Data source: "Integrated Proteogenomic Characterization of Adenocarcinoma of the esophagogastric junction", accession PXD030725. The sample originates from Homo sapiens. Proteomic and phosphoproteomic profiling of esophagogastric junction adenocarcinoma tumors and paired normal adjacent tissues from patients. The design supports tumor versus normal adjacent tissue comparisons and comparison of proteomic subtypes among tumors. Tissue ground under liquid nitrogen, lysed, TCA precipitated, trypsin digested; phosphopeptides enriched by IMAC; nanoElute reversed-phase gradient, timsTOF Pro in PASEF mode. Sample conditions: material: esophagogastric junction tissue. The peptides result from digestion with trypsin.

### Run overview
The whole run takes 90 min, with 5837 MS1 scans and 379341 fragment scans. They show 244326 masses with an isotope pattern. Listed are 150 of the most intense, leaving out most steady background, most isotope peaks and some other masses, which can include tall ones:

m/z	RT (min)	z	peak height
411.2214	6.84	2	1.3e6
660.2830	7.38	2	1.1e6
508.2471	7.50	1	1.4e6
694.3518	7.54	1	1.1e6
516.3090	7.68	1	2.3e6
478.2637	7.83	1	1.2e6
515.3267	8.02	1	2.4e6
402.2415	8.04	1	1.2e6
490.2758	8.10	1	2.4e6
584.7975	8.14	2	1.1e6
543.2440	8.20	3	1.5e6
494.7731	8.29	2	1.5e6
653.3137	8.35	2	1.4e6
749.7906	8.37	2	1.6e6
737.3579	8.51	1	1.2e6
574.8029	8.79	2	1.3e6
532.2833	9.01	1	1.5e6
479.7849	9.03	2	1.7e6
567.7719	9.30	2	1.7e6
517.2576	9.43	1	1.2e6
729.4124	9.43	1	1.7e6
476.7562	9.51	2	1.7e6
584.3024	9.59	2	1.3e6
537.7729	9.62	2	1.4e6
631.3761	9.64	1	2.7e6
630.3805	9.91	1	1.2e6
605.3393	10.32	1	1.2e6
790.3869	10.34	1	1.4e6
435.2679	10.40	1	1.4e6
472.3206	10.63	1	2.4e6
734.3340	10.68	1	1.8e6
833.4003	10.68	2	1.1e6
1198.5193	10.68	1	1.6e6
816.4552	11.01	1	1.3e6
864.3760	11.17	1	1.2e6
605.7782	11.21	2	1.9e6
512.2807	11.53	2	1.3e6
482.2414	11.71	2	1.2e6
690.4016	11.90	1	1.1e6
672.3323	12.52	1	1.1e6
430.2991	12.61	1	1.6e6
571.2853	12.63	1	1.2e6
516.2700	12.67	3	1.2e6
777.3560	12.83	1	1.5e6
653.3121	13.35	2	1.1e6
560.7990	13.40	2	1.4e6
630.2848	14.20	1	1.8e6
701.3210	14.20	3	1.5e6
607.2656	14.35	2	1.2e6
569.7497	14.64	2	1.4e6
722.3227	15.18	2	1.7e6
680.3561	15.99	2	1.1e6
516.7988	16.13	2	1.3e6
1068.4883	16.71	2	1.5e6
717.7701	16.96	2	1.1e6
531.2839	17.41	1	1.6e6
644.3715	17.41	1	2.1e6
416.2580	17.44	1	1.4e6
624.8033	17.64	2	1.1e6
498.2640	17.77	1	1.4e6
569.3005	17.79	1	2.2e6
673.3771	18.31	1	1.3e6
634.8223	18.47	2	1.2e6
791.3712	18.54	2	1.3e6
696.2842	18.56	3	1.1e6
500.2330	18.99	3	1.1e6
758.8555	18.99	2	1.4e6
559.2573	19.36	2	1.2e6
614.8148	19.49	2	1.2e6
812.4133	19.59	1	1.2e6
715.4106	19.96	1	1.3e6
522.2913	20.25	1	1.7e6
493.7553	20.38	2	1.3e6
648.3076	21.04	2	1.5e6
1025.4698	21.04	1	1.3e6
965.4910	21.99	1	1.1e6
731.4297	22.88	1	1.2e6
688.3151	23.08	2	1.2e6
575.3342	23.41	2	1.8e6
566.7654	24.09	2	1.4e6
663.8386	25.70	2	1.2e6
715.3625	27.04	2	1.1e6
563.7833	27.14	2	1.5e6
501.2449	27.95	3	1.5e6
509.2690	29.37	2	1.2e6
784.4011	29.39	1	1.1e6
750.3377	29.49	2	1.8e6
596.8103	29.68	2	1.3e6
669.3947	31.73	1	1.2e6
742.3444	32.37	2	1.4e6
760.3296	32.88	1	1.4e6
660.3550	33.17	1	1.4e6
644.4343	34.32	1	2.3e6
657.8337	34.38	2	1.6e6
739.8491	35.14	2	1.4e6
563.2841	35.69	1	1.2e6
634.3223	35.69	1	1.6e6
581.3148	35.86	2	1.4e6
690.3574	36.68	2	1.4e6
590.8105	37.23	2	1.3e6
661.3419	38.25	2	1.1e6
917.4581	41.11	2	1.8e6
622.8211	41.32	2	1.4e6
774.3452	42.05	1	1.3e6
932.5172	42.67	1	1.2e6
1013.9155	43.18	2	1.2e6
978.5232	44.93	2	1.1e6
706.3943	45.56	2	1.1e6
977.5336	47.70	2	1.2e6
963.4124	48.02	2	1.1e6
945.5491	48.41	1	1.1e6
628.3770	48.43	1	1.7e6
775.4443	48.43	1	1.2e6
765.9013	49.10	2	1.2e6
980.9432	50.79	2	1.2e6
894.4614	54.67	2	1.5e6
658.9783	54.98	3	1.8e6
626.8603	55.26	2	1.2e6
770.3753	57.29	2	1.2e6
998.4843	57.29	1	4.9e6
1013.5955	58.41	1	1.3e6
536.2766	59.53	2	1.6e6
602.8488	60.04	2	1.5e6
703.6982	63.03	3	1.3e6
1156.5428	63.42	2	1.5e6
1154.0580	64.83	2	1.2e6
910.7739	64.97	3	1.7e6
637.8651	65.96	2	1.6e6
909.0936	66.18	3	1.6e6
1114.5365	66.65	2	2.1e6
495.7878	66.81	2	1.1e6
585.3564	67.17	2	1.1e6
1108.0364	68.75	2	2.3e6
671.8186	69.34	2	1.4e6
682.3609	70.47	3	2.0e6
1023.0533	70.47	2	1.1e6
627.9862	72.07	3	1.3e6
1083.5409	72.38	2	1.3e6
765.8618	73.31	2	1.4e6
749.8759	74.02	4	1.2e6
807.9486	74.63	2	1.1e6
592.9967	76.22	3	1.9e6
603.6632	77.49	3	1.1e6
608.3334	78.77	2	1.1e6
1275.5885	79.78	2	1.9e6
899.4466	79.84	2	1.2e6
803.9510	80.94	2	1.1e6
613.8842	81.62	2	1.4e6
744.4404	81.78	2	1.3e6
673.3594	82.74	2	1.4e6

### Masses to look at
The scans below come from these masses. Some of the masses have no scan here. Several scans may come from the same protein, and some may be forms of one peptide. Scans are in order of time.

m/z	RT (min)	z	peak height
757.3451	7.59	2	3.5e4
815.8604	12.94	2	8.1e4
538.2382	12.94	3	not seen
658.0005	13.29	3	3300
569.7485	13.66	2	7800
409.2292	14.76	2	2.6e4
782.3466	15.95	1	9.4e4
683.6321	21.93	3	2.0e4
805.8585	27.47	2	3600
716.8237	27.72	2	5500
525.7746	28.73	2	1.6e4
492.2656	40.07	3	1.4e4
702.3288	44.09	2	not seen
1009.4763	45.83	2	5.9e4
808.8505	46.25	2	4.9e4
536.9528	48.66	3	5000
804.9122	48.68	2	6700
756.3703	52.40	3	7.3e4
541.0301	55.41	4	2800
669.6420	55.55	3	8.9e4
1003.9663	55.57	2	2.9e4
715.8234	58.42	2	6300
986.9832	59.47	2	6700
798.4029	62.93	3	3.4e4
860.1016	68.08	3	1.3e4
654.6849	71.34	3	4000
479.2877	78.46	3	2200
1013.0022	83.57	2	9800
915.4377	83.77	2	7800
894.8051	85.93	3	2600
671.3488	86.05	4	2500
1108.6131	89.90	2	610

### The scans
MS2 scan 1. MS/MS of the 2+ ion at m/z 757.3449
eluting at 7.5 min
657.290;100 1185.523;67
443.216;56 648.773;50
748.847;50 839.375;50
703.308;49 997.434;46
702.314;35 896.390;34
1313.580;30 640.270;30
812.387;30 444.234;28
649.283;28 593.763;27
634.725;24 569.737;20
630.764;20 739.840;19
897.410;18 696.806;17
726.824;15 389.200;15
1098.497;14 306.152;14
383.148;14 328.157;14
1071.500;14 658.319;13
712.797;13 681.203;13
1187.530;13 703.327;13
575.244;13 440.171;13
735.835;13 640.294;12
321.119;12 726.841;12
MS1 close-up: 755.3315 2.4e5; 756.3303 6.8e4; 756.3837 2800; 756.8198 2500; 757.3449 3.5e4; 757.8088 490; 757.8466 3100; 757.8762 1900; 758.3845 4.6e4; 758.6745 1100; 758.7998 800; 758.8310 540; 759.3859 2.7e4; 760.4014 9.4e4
Ions assigned:
443.22 y3
702.31 y5
839.38 y6
896.39 y7
997.43 y8
1098.50 y9
1185.52 y10
1313.58 y11
657.29 y11²⁺
812.39 b8
1071.50 b10
648.77 y11-NH3²⁺
748.85 precursor-NH3²⁺
Rank 1: TVQSTTGHC(cam)VHMR [99%]
Source protein: Heterogeneous nuclear ribonucleoprotein F (HNRNPF, P52597)

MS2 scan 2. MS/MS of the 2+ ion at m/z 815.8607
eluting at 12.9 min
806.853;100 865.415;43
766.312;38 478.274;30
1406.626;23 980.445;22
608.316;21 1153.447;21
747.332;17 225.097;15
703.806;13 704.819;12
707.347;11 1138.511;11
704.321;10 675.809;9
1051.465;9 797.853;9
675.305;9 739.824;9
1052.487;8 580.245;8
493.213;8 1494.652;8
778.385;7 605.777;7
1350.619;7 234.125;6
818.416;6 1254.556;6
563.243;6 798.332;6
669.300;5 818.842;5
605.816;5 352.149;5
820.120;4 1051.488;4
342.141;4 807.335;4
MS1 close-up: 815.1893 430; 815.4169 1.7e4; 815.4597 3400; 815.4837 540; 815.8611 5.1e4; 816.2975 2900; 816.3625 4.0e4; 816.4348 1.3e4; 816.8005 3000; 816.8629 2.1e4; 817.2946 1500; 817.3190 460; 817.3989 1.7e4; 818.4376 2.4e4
Ions assigned:
478.27 y4
707.35 y6
778.39 y7
865.42 y8
980.45 y9
1051.49 y10
1138.51 y11
675.31 y13²⁺
1406.63 y14
703.81 y14²⁺
747.33 y15²⁺
225.10 b2
493.21 b5
580.25 b6
766.31 b8
1153.45 b12
806.85 precursor-H2O²⁺
675.81 y13²⁺+i
Rank 1: HSGPNSADSANDGFVR [99%]
Source protein: Heterogeneous nuclear ribonucleoprotein F (HNRNPF, P52597)

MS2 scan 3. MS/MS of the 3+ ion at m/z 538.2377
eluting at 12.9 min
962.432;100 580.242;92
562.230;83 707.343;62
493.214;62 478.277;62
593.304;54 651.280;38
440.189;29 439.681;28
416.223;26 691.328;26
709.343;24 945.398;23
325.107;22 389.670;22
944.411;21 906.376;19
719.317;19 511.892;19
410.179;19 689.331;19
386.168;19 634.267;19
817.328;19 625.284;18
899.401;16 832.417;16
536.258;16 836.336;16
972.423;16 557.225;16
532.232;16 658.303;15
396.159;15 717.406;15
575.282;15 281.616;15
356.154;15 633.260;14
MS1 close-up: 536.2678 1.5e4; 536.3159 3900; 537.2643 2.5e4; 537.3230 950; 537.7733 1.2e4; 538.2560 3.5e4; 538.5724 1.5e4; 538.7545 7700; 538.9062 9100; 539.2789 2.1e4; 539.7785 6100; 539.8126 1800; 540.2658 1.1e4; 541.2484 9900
Ions assigned:
478.28 y4
593.30 y5
707.34 y6
962.43 y9
493.21 b5
580.24 b6
651.28 b7
906.38 b10
689.33 y6-H2O
944.41 y9-H2O
945.40 y9-NH3
562.23 b6-H2O
281.62 b6-H2O²⁺
634.27 b7-NH3
817.33 b9-H2O
532.23 precursor-H2O³⁺
356.15 internal SGPN
Rank 1: HSGPNSAD(-h2o)SANDGFVR [25%]; alternatively HSGPNSADS(-h2o)ANDGFVR [15%]
Positional isomers that this scan does not fully resolve.
Source protein: Heterogeneous nuclear ribonucleoprotein F (HNRNPF, P52597), if the peptide is right

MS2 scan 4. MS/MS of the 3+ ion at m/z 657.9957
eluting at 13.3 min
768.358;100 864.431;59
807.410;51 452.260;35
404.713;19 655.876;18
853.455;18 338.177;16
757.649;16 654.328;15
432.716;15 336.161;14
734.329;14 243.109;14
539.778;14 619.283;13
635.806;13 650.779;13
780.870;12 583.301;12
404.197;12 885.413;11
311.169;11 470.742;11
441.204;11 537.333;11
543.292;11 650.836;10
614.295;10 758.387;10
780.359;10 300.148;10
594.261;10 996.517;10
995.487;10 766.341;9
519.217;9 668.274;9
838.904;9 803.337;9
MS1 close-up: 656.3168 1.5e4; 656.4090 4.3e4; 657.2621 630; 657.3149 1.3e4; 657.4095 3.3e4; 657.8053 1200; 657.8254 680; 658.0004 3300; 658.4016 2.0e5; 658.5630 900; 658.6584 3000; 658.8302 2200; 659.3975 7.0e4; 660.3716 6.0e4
Ions assigned:
452.26 y4
807.41 y8
864.43 y9
432.72 y9²⁺
338.18 b3
654.33 b6
768.36 b7
995.49 b9
583.30 b11²⁺
650.84 y13-H2O²⁺
758.39 y15-H2O²⁺
243.11 internal QN
Rank 1: LHSTSQNINLGPSGNPHAK [90%]
Source protein: Serine/threonine-protein kinase Sgk3 (SGK3, Q96BR1)

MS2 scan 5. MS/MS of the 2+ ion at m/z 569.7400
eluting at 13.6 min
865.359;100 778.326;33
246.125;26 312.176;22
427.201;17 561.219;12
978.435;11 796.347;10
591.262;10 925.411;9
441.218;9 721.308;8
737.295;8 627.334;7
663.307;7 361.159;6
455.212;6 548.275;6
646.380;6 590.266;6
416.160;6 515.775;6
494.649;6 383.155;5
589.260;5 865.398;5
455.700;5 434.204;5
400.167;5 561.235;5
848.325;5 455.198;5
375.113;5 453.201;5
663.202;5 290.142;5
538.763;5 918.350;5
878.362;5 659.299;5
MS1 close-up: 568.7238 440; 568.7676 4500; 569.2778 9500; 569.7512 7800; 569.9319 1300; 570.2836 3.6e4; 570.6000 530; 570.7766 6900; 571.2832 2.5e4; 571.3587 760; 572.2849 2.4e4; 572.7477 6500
Ions assigned:
312.18 y2
427.20 y3
590.27 y4
721.31 y5
778.33 y6
865.36 y7
978.44 y8
361.16 b3
848.33 y7-NH3
400.17 b4-H2O
246.13 a2
561.24 precursor-NH3²⁺
Rank 1: C(cam)LSGMYDHR [99%]
Source protein: Heterogeneous nuclear ribonucleoprotein F (HNRNPF, P52597)

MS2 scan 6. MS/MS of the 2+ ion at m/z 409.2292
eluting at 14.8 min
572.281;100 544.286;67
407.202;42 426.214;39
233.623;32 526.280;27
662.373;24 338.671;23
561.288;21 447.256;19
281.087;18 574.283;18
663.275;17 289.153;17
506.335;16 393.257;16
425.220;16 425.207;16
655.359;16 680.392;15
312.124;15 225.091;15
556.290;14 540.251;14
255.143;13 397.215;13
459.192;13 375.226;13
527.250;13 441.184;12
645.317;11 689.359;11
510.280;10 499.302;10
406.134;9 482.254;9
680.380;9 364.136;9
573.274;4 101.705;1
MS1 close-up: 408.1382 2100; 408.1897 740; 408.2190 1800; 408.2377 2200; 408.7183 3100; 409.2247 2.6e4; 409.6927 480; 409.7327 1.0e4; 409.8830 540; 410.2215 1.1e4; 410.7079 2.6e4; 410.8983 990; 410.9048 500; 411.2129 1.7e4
Ions assigned:
393.26 y3
506.34 y4
680.39 y6
312.12 b3
425.22 b4
572.28 b5
407.20 b4-H2O
544.29 a5
Rank 1: HSSLFVK [85%]
Source protein: Ubiquitin-protein ligase E3C (UBE3C, Q15386)

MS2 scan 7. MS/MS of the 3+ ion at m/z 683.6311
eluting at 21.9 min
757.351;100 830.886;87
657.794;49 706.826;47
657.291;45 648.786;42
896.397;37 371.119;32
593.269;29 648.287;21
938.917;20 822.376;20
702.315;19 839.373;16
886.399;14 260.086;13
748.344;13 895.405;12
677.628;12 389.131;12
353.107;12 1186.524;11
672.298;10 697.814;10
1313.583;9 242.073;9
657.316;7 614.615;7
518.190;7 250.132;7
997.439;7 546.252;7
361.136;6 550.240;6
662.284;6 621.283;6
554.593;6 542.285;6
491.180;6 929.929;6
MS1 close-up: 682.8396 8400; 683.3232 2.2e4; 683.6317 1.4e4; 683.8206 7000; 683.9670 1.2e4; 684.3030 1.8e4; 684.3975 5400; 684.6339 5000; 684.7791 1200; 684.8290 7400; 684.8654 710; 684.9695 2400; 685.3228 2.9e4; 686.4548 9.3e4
Against scan 1, the neutral mass is about 535.20 Da heavier. Recurring here: that scan's y5, y6, y7, y8, y11 and y11²⁺.
Ions assigned:
542.29 y4
702.32 y5
839.37 y6
896.40 y7
997.44 y8
593.27 y10²⁺
1313.58 y11
657.29 y11²⁺
706.83 y12²⁺
757.35 y13²⁺
830.89 y14²⁺
895.41 y15²⁺
938.92 y16²⁺
260.09 b3
389.13 b4
648.29 y11-H2O²⁺
648.79 y11-NH3²⁺
697.81 y12-H2O²⁺
748.34 y13-H2O²⁺
822.38 y14-NH3²⁺
886.40 y15-H2O²⁺
929.93 y16-H2O²⁺
242.07 b3-H2O
371.12 b4-H2O
518.19 b5-H2O
361.14 a4
677.63 precursor-H2O³⁺
657.79 y11²⁺+i
Rank 1: GDSEFTVQSTTGHC(cam)VHMR [99%]
Source protein: Heterogeneous nuclear ribonucleoprotein F (HNRNPF, P52597)

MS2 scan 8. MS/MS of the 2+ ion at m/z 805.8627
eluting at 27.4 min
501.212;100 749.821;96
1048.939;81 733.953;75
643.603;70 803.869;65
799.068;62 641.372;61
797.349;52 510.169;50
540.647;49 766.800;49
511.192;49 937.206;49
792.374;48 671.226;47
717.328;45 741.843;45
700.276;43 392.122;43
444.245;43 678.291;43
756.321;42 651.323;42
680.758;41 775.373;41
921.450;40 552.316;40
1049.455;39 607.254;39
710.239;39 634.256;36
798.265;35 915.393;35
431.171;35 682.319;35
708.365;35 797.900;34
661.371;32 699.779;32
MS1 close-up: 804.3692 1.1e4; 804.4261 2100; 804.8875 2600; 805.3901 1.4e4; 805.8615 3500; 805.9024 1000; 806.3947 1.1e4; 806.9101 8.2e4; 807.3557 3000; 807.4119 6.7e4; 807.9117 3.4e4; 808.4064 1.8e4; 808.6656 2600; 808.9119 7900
Ions assigned: none made
Rank 1: none found

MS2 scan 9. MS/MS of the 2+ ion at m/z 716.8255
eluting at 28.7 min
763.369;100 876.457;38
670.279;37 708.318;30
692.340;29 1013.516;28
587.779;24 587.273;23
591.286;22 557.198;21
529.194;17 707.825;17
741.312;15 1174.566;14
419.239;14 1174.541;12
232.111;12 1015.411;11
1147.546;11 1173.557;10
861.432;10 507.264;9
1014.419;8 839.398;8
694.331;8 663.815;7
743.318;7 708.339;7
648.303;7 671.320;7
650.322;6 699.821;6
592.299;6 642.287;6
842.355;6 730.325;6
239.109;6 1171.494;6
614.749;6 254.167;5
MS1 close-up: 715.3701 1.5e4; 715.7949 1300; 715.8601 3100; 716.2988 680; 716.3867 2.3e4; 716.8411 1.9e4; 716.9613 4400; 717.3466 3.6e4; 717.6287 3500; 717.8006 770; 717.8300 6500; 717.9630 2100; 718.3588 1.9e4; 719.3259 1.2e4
Ions assigned:
419.24 y3
591.29 y5
692.34 y6
763.37 y7
876.46 y8
1013.52 y9
507.26 y9²⁺
1173.56 y10
587.27 y10²⁺
557.20 b4
670.28 b5
741.31 b6
842.36 b7
1014.42 b9
232.11 a2
642.29 a5
707.83 precursor-H2O²⁺
708.32 precursor-NH3²⁺
587.78 y10²⁺+i
1174.57 y10+i
Rank 1: C(cam)VC(cam)HLATGDMLR [99%]
Source protein: Adenylate kinase 2, mitochondrial (AK2, P54819)

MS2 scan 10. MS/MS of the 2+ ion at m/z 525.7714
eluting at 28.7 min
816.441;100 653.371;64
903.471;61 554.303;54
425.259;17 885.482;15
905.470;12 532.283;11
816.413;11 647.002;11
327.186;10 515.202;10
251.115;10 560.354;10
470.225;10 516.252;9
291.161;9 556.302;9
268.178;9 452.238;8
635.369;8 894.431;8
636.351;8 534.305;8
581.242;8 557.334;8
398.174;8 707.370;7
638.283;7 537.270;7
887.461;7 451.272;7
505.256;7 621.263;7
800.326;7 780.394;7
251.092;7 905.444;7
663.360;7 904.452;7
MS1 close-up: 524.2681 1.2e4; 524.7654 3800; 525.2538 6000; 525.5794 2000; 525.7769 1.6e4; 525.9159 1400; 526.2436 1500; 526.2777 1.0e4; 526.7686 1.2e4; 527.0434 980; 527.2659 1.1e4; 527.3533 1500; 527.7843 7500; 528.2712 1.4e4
Ions assigned:
425.26 y3
554.30 y4
653.37 y5
327.19 y5²⁺
816.44 y6
903.47 y7
452.24 y7²⁺
398.17 b3
537.27 y4-NH3
635.37 y5-H2O
636.35 y5-NH3
Rank 1: FSYVELHR [98%]
Source protein: Mitochondrial glutathione transporter SLC25A40 (SLC25A40, Q8TBP6)

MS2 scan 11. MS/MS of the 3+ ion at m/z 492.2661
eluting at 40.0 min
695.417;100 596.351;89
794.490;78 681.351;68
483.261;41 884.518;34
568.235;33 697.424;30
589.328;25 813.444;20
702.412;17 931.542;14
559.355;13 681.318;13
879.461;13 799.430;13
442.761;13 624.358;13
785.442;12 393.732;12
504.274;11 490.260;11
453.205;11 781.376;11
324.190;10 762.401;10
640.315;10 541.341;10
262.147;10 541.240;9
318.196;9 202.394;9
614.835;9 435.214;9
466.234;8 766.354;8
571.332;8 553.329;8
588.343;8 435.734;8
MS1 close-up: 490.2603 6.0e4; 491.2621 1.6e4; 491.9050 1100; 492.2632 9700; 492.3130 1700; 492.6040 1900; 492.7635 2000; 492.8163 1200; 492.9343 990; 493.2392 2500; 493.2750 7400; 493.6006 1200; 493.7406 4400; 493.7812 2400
Ions assigned:
483.26 y5
596.35 y6
695.42 y7
794.49 y8
931.54 y9
681.35 y13²⁺
681.32 b6
879.46 b8
466.23 y5-NH3
614.84 y12-H2O²⁺
453.21 internal DTVH
Rank 1: LDDTVHVVIAT(-h2o)PGR [35%]
Source protein: Probable ATP-dependent RNA helicase DDX6 (DDX6, P26196), if the peptide is right

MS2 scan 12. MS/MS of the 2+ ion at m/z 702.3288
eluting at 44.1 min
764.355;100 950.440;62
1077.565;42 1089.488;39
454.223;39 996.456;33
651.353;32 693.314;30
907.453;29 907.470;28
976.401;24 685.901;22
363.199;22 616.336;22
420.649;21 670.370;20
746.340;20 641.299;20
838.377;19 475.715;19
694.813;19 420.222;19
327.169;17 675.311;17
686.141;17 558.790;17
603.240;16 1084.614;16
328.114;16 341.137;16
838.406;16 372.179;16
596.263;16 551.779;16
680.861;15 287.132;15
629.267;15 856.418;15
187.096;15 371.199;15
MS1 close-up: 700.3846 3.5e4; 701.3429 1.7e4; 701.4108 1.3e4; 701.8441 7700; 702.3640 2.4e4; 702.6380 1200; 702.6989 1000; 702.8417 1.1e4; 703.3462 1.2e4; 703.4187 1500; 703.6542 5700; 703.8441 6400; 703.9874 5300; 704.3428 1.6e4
Ions assigned:
371.20 y3
764.36 y6
950.44 y7
475.72 y7²⁺
341.14 b3
454.22 b4
629.27 b10²⁺
746.34 y6-H2O
693.31 precursor-H2O²⁺
Rank 1: (pyro)-QTQLWTYESHK [90%]
Source protein: Mitochondrial glutathione transporter SLC25A40 (SLC25A40, Q8TBP6)

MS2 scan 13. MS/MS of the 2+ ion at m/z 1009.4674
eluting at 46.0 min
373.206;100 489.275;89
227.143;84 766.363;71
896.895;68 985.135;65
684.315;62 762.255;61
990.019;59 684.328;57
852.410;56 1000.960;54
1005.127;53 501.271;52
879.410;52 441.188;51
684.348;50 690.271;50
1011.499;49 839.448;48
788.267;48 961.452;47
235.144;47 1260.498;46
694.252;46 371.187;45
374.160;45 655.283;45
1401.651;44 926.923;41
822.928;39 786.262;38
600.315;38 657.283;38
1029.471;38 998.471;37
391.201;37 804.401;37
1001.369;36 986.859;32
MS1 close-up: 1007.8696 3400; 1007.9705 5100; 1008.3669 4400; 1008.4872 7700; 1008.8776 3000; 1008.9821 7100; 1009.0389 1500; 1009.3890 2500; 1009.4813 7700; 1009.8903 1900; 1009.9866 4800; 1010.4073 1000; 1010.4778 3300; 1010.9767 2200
Ions assigned:
373.21 y3
1029.47 y9
227.14 b2
489.28 b4
852.41 b7
1401.65 b12
1000.96 precursor-NH3²⁺
Rank 1: (+26)-SLYVAEYHSEPVEDEKP [25%]
Source protein: Probable ATP-dependent RNA helicase DDX6 (DDX6, P26196), if the peptide is right

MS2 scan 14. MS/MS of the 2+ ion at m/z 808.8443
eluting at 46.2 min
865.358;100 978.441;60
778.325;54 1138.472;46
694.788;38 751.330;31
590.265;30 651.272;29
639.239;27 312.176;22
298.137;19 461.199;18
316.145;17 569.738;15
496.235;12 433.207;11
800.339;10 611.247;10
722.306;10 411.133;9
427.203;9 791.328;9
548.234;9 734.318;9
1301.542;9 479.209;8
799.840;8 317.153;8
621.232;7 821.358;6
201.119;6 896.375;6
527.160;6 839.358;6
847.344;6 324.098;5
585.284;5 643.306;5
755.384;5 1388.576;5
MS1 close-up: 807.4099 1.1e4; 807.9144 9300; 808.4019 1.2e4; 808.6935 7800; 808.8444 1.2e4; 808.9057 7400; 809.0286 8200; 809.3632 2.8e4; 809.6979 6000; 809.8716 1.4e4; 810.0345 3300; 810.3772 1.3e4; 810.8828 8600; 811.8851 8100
Relative to scan 5, the neutral mass is about 478.21 Da heavier. The peaks in common include that scan's y2, y3, y4, y6, y7 and y8. Shifted by that mass: scan 5's b3 to 839.36 (b7 here).
Ions assigned:
312.18 y2
427.20 y3
590.27 y4
778.33 y6
865.36 y7
978.44 y8
1138.47 y9
569.74 y9²⁺
1301.54 y10
651.27 y10²⁺
1388.58 y11
694.79 y11²⁺
751.33 y12²⁺
316.15 b3
479.21 b4
639.24 b5
839.36 b7
896.38 b8
847.34 y7-H2O
298.14 b3-H2O
461.20 b4-H2O
621.23 b5-H2O
734.32 b6-H2O
611.25 a5
799.84 precursor-H2O²⁺
800.34 precursor-NH3²⁺
324.10 internal YC(cam)
411.13 internal SYC(cam)
Rank 1: DLSYC(cam)LSGMYDHR [99%]
Source protein: Heterogeneous nuclear ribonucleoprotein F (HNRNPF, P52597)

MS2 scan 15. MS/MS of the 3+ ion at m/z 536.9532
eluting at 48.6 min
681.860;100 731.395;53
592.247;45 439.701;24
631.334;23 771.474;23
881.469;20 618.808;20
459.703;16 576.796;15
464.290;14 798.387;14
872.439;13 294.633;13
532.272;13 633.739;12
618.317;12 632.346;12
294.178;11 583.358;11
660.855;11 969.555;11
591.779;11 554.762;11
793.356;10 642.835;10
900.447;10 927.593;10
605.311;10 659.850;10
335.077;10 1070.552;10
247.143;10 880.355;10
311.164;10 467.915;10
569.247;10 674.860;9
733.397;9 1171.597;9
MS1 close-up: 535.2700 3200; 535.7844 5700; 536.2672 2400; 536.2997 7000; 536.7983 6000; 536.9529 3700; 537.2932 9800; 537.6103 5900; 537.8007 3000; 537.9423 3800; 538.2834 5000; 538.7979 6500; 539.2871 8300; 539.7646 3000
Ions assigned:
294.18 y2
464.29 y4
771.47 y7
631.33 y11²⁺
681.86 y12²⁺
731.40 y13²⁺
247.14 b2
459.70 b8-NH3²⁺
Rank 1: FVTSC(cam)SRPPLLGFK [99%]
Source protein: Ubiquitin-protein ligase E3C (UBE3C, Q15386)

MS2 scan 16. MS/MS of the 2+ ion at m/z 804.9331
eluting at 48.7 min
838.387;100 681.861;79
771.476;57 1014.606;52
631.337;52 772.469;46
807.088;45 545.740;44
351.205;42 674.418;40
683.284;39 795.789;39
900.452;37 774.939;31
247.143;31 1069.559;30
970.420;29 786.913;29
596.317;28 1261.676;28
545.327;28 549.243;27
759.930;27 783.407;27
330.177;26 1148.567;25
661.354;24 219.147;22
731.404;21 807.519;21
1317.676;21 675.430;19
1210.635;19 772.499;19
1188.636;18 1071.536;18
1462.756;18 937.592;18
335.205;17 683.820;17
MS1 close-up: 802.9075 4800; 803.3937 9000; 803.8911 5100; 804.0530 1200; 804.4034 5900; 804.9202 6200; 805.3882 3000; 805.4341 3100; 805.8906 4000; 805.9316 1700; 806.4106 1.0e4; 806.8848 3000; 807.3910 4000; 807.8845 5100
The same neutral mass as scan 15, at another charge and at about the same time. Shared peaks include scan 15's b2, y7, y11²⁺, y12²⁺ and y13²⁺.
Ions assigned:
351.21 y3
674.42 y6
771.48 y7
1014.61 y9
1261.68 y11
631.34 y11²⁺
681.86 y12²⁺
731.40 y13²⁺
247.14 b2
838.39 b7
1462.76 b13
330.18 b3-H2O
219.15 a2
Rank 1: FVTSC(cam)SRPPLLGFK [99%]
Source protein: Ubiquitin-protein ligase E3C (UBE3C, Q15386)

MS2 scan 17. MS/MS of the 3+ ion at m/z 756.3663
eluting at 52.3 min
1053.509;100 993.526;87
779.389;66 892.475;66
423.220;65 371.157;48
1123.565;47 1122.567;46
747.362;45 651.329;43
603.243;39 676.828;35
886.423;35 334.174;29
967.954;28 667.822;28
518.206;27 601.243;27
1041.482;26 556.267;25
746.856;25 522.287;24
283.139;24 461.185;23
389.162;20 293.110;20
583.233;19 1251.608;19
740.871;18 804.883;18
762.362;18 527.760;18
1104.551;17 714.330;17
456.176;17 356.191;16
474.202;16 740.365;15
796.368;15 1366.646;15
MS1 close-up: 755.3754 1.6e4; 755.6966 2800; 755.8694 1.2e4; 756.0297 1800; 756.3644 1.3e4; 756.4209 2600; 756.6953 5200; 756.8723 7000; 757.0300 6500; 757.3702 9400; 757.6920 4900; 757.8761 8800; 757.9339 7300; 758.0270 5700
Ions assigned: none made
Rank 1: none found

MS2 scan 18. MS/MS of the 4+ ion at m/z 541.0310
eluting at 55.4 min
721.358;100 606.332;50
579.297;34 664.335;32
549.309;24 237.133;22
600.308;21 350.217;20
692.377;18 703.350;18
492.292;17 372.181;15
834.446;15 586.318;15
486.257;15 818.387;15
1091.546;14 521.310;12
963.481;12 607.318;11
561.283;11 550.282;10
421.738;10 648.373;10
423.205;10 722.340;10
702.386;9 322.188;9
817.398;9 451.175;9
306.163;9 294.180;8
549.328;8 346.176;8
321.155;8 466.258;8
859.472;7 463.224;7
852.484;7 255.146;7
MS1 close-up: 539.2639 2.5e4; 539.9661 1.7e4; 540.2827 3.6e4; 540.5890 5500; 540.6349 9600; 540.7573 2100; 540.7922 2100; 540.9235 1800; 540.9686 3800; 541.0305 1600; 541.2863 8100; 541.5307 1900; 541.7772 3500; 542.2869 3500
Ions assigned:
322.19 y2
492.29 y4
549.31 y5
606.33 y6
721.36 y7
834.45 y8
1091.55 y11
237.13 b2
350.22 b3
648.37 b6
421.74 b8²⁺
600.31 b11²⁺
664.34 b13²⁺
703.35 y7-H2O
Rank 1: VHLLNAHGLDEAGIDGGGIFR [99%]
Source protein: Ubiquitin-protein ligase E3C (UBE3C, Q15386)

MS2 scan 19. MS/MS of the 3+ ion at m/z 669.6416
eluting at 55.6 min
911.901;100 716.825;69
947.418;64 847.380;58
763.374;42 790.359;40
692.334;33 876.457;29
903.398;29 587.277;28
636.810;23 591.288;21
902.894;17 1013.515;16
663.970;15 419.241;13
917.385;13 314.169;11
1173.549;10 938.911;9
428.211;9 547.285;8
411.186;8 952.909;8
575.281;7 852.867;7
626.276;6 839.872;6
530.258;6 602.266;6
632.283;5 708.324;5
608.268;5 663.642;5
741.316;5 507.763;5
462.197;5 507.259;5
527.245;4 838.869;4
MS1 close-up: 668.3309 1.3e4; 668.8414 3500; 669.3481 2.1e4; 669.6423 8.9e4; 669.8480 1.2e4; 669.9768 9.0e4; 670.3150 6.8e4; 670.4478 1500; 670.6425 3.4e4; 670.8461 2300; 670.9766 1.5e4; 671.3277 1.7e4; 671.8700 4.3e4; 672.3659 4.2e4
Compared with scan 9, this peptide measures about 574.27 Da heavier. The peaks in common include that scan's y5, y6, y7, y8, y9, y9²⁺, y10 and y10²⁺.
Ions assigned:
419.24 y3
591.29 y5
692.33 y6
763.37 y7
876.46 y8
1013.52 y9
507.26 y9²⁺
1173.55 y10
587.28 y10²⁺
636.81 y11²⁺
716.83 y12²⁺
790.36 y13²⁺
847.38 y14²⁺
911.90 y15²⁺
608.27 y15³⁺
947.42 y16²⁺
314.17 b3
428.21 b4
575.28 b5
838.87 y14-NH3²⁺
902.89 y15-H2O²⁺
938.91 y16-NH3²⁺
411.19 b4-NH3
547.29 a5
663.64 precursor-H2O³⁺
663.97 precursor-NH3³⁺
462.20 internal AENF
507.76 y9²⁺+i
903.40 y15-H2O²⁺+i
Rank 1: LAENFC(cam)VC(cam)HLATGDMLR [99%]
Source protein: Adenylate kinase 2, mitochondrial (AK2, P54819)

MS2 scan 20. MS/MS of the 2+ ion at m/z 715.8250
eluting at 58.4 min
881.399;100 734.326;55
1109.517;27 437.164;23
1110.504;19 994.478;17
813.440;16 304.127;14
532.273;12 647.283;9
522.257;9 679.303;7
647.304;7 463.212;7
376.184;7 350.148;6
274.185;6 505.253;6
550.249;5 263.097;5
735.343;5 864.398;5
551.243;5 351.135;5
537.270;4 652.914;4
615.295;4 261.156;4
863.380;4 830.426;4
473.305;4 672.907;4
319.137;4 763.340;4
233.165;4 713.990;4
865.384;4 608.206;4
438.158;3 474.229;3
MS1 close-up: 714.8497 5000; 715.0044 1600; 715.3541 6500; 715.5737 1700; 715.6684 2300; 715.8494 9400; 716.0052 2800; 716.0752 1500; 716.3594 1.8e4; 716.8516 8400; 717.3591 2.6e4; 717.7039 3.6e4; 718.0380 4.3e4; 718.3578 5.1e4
Ions assigned:
274.19 y2
532.27 y4
647.30 y5
734.33 y6
881.40 y7
994.48 y8
1109.52 y9
437.16 b4
550.25 b5
863.38 y7-H2O
304.13 b3-H2O
679.30 b6-H2O
522.26 a5
376.18 internal FDI
Rank 1: SSFDIFSDEEVR [99%]
Source protein: Glutaredoxin-3 (GLRX3, O76003)

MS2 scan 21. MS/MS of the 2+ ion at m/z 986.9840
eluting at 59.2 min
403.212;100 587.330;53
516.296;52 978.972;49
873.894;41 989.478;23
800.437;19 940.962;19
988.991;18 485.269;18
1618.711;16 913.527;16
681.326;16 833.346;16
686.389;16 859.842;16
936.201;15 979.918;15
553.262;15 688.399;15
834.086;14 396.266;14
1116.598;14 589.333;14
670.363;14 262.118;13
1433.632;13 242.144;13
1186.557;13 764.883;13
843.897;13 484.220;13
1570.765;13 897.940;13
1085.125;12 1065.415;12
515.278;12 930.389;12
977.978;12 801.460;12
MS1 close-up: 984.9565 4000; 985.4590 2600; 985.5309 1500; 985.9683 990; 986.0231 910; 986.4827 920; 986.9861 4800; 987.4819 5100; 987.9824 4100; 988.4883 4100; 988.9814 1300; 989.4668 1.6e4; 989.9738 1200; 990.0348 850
Ions assigned:
403.21 y3
516.30 y4
587.33 y5
686.39 y6
800.44 y7
913.53 y8
1618.71 y14
873.89 y15²⁺
1570.77 b14
977.98 precursor-H2O²⁺
Rank 1: LLQNC(cam)NDDSLNVALPMR [99%]
Source protein: Ubiquitin-protein ligase E3C (UBE3C, Q15386)

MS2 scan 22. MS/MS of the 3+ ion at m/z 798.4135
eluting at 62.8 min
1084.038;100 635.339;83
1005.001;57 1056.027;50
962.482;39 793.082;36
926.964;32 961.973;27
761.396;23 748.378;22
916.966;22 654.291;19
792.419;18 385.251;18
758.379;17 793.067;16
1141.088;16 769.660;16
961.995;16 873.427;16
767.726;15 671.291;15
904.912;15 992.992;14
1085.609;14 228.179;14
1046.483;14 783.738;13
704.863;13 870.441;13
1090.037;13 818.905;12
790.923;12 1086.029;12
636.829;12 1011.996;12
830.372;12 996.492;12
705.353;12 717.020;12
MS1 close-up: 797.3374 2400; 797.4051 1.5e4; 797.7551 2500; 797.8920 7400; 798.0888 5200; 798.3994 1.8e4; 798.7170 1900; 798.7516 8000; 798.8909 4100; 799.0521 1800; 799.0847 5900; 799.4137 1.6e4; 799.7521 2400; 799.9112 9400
Ions assigned:
635.34 y5
704.86 y12²⁺
761.40 y13²⁺
818.91 y14²⁺
1005.00 y18²⁺
1084.04 y20²⁺
385.25 b4
992.99 b19²⁺
916.97 y16-H2O²⁺
996.49 y18-NH3²⁺
792.42 precursor-H2O³⁺
Rank 1: LLGTSADVDIHHLASLDPEVYK [90%]
Source protein: Ubiquitin-protein ligase E3C (UBE3C, Q15386)

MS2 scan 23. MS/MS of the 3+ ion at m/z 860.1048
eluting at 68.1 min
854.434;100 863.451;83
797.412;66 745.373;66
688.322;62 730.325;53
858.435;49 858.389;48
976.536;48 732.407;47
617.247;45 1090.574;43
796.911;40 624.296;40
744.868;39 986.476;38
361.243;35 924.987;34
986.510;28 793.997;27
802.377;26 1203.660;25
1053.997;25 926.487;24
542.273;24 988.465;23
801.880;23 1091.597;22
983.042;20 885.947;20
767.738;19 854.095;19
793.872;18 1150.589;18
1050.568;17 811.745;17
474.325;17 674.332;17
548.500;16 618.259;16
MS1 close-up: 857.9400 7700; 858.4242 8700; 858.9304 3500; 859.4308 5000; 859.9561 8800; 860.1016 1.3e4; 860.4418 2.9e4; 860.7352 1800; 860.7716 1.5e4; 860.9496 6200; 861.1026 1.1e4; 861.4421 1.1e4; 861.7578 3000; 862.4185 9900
Ions assigned:
361.24 y3
474.33 y4
732.41 y6
863.45 y7
976.54 y8
1090.57 y9
1203.66 y10
796.91 y13²⁺
924.99 y15²⁺
1150.59 y19²⁺
617.25 b5
730.33 b6
858.39 b7
986.48 b8
542.27 b9²⁺
688.32 b11²⁺
744.87 b12²⁺
801.88 b13²⁺
858.44 b14²⁺
988.47 b16²⁺
854.10 precursor-H2O³⁺
854.43 precursor-NH3³⁺
745.37 b12²⁺+i
797.41 y13²⁺+i
802.38 b13²⁺+i
Rank 1: FMNSHLQKPYEINLMEELTLK [99%]
Source protein: Probable ATP-dependent RNA helicase DDX6 (DDX6, P26196)

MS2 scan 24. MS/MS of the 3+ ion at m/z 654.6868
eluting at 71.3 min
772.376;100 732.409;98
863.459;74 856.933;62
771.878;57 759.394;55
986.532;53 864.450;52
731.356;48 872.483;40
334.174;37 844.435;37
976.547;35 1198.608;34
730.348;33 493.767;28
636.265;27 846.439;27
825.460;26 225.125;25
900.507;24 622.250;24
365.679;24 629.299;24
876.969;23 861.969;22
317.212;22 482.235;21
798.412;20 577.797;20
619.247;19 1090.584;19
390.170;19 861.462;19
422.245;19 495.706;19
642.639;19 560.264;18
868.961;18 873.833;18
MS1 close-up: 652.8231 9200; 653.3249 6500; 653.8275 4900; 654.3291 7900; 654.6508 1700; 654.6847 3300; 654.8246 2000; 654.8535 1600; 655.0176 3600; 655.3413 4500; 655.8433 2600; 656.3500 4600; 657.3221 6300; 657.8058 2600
Compared with scan 23, the neutral mass is about 616.25 Da lighter. Recurring here: that scan's y6, y7, y8 and y9.
Ions assigned:
732.41 y6
863.46 y7
976.55 y8
1090.58 y9
759.39 b6
872.48 b7
986.53 b8
493.77 b8²⁺
846.44 y7-NH3
225.13 b2-NH3
Rank 1: LQKPYEINLMEELTLK [90%]
Source protein: Probable ATP-dependent RNA helicase DDX6 (DDX6, P26196)

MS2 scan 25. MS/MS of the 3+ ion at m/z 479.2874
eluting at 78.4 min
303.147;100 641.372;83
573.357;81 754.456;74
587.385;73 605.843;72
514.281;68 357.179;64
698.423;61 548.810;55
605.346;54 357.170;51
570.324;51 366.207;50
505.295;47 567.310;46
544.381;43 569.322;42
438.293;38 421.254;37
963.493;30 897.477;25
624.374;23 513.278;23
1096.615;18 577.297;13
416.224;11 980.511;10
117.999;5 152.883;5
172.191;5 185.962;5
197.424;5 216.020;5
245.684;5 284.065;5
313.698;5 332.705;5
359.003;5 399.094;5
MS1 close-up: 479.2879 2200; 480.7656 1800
Ions assigned:
303.15 y2
416.22 y3
513.28 y4
641.37 y5
754.46 y6
1096.62 y9
548.81 y9²⁺
366.21 y9³⁺
605.35 y10²⁺
605.84 y10²⁺+i
Rank 1: ILLENVLKPLHF [99%]
Source protein: Ubiquitin-protein ligase E3C (UBE3C, Q15386)

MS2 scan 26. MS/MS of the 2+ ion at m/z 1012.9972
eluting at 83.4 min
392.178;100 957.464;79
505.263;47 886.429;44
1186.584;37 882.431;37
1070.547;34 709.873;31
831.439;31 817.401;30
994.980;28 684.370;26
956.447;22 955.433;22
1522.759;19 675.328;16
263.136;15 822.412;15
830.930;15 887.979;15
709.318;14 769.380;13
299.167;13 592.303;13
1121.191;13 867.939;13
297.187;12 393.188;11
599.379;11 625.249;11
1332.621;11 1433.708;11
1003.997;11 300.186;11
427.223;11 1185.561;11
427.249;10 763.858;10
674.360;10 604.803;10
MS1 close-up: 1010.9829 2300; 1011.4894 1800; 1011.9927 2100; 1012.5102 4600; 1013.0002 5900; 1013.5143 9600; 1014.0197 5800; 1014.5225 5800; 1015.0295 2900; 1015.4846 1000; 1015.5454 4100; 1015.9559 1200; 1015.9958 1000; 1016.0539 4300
Ions assigned:
684.37 y6
886.43 y8
957.46 y9
1070.55 y10
1185.56 y11
1332.62 y12
1433.71 y13
817.40 y15²⁺
263.14 b2
392.18 b3
505.26 b4
592.30 b5
955.43 b8
675.33 b6-H2O
822.41 b7-H2O
1004.00 precursor-H2O²⁺
Rank 1: YVELSTFDIASDAFATFK [99%]
Source protein: Calcium-binding protein 39-like (CAB39L, Q9H9S4)

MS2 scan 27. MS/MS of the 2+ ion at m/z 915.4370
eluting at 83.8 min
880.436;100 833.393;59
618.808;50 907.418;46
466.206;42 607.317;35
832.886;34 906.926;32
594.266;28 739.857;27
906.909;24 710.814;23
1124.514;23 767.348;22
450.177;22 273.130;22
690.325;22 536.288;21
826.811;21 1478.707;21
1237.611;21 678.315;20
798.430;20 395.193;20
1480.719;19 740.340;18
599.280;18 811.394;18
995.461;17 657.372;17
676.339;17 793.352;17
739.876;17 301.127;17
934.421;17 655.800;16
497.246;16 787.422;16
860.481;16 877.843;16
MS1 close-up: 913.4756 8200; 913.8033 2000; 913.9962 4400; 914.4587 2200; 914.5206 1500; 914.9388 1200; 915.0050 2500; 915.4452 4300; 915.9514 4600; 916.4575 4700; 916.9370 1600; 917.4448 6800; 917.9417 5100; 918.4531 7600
Ions assigned:
1478.71 y13
739.86 y13²⁺
466.21 b4
832.89 y15-H2O²⁺
690.33 b6-NH3
833.39 b15-H2O²⁺
906.93 precursor-NH3²⁺
Rank 1: FFGNLQSDDSKKNDSK [60%]
Source protein: Atos homolog protein A (ATOSA, Q32MH5), if the peptide is right

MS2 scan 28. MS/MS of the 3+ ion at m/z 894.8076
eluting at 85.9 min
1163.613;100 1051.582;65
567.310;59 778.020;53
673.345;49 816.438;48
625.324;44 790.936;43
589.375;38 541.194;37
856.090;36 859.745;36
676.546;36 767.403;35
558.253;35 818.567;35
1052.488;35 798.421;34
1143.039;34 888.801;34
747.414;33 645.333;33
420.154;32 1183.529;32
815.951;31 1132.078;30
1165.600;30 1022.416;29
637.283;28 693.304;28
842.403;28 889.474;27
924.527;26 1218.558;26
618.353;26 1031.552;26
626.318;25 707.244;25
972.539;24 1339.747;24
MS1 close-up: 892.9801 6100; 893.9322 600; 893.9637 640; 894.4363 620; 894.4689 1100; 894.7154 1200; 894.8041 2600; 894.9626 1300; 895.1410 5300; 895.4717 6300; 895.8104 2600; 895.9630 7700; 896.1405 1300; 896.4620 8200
Ions assigned:
673.35 y12²⁺
1163.61 y21²⁺
815.95 b15²⁺
972.54 b18²⁺
567.31 b10-H2O²⁺
888.80 precursor-H2O³⁺
Rank 1: DLKPENILLDSVGHVVLTDFGLC(cam)K [60%]
Source protein: Serine/threonine-protein kinase Sgk3 (SGK3, Q96BR1), if the peptide is right

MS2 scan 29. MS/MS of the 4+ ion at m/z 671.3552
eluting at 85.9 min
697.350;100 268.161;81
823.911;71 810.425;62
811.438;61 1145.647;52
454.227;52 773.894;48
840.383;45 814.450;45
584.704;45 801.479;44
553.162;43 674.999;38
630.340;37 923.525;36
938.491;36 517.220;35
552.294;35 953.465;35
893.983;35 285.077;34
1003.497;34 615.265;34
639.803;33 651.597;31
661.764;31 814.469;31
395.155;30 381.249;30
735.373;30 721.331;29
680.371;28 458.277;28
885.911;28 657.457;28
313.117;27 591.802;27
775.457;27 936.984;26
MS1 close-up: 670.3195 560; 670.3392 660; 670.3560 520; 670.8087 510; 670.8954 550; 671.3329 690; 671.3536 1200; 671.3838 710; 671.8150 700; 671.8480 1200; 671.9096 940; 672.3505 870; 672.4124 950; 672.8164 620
Ions assigned:
840.38 y7
953.47 y8
823.91 y15²⁺
936.98 y17²⁺
697.35 b6
810.43 b7
923.53 b8
721.33 y6-H2O
454.23 internal PENI
Rank 1: DLKPENILLDSVGHVVLTDFGLC(cam)K [90%]
Source protein: Serine/threonine-protein kinase Sgk3 (SGK3, Q96BR1)

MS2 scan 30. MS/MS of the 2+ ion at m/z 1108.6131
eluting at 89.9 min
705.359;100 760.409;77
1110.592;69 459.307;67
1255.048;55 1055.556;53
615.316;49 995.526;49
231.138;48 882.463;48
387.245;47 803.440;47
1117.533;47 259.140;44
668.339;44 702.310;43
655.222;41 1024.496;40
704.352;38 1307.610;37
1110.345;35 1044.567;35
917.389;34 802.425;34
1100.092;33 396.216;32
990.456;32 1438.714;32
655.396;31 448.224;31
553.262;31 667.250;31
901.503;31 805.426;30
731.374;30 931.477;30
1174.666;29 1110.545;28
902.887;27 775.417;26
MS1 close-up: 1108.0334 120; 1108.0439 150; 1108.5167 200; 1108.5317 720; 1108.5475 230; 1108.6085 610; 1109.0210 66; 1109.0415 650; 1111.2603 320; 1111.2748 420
Ions assigned:
995.53 y17²⁺
704.35 b6
803.44 b7
931.48 b8
1044.57 b9
1100.09 precursor-NH3²⁺
Rank 1: LLSQDFVQIMEDIILTLPK [90%]
Source protein: Probable ATP-dependent RNA helicase DDX6 (DDX6, P26196)

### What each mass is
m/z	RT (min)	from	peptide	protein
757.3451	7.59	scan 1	TVQSTTGHC(cam)VHMR	HNRNPF
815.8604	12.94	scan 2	HSGPNSADSANDGFVR	HNRNPF
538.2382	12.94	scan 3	HSGPNSAD(-h2o)SANDGFVR (only a guess)	HNRNPF, if the peptide is right
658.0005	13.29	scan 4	LHSTSQNINLGPSGNPHAK	SGK3
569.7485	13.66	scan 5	C(cam)LSGMYDHR	HNRNPF
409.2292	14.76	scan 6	HSSLFVK	UBE3C
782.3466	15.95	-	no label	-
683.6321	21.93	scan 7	GDSEFTVQSTTGHC(cam)VHMR	HNRNPF
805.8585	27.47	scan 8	no label	-
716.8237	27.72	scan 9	C(cam)VC(cam)HLATGDMLR	AK2
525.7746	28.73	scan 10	FSYVELHR	SLC25A40
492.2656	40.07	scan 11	LDDTVHVVIAT(-h2o)PGR (only a guess)	DDX6, if the peptide is right
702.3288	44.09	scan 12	(pyro)-QTQLWTYESHK	SLC25A40
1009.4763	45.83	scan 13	(+26)-SLYVAEYHSEPVEDEKP (only a guess)	DDX6, if the peptide is right
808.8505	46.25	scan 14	DLSYC(cam)LSGMYDHR	HNRNPF
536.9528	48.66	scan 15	FVTSC(cam)SRPPLLGFK	UBE3C
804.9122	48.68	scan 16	FVTSC(cam)SRPPLLGFK	UBE3C
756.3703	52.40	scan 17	no label	-
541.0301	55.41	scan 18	VHLLNAHGLDEAGIDGGGIFR	UBE3C
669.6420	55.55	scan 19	LAENFC(cam)VC(cam)HLATGDMLR	AK2
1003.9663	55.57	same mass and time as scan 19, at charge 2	LAENFC(cam)VC(cam)HLATGDMLR	AK2
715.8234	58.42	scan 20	SSFDIFSDEEVR	GLRX3
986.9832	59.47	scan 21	LLQNC(cam)NDDSLNVALPMR	UBE3C
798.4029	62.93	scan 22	LLGTSADVDIHHLASLDPEVYK	UBE3C
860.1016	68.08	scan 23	FMNSHLQKPYEINLMEELTLK	DDX6
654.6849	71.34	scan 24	LQKPYEINLMEELTLK	DDX6
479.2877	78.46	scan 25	ILLENVLKPLHF	UBE3C
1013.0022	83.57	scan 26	YVELSTFDIASDAFATFK	CAB39L
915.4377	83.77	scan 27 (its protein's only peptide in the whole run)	FFGNLQSDDSKKNDSK (uncertain)	ATOSA, if the peptide is right (rests on one peptide)
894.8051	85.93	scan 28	DLKPENILLDSVGHVVLTDFGLC(cam)K (uncertain)	SGK3, if the peptide is right
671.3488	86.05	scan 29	DLKPENILLDSVGHVVLTDFGLC(cam)K	SGK3
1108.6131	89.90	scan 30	LLSQDFVQIMEDIILTLPK	DDX6

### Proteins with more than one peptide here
- Scans 1, 2, 5, 7 and 14: 5 peptides of Heterogeneous nuclear ribonucleoprotein F (HNRNPF, P52597). These scans cover residues 99-114, 263-275 and 277-294 of its 415 residues. Scan 3 may belong here too.
- Scans 4 and 29: 2 peptides of Serine/threonine-protein kinase Sgk3 (SGK3, Q96BR1). These scans cover residues 140-158 and 286-309 of its 496 residues. Scan 28 may belong here too.
- Scans 6, 15, 16, 18, 21, 22 and 25: 6 peptides of Ubiquitin-protein ligase E3C (UBE3C, Q15386). These scans cover residues 124-130, 154-170, 236-247, 754-774, 847-868 and 1014-1027 of its 1083 residues.
- Scans 9 and 19: 2 peptides of Adenylate kinase 2, mitochondrial (AK2, P54819). These scans cover residues 35-51 of its 239 residues.
- Scans 10 and 12: 2 peptides of Mitochondrial glutathione transporter SLC25A40 (SLC25A40, Q8TBP6). These scans cover residues 174-181 and 264-274 of its 338 residues.
- Scans 23, 24 and 30: 3 peptides of Probable ATP-dependent RNA helicase DDX6 (DDX6, P26196). These scans cover residues 251-269 and 287-307 of its 483 residues. Scans 11 and 13 may belong here too.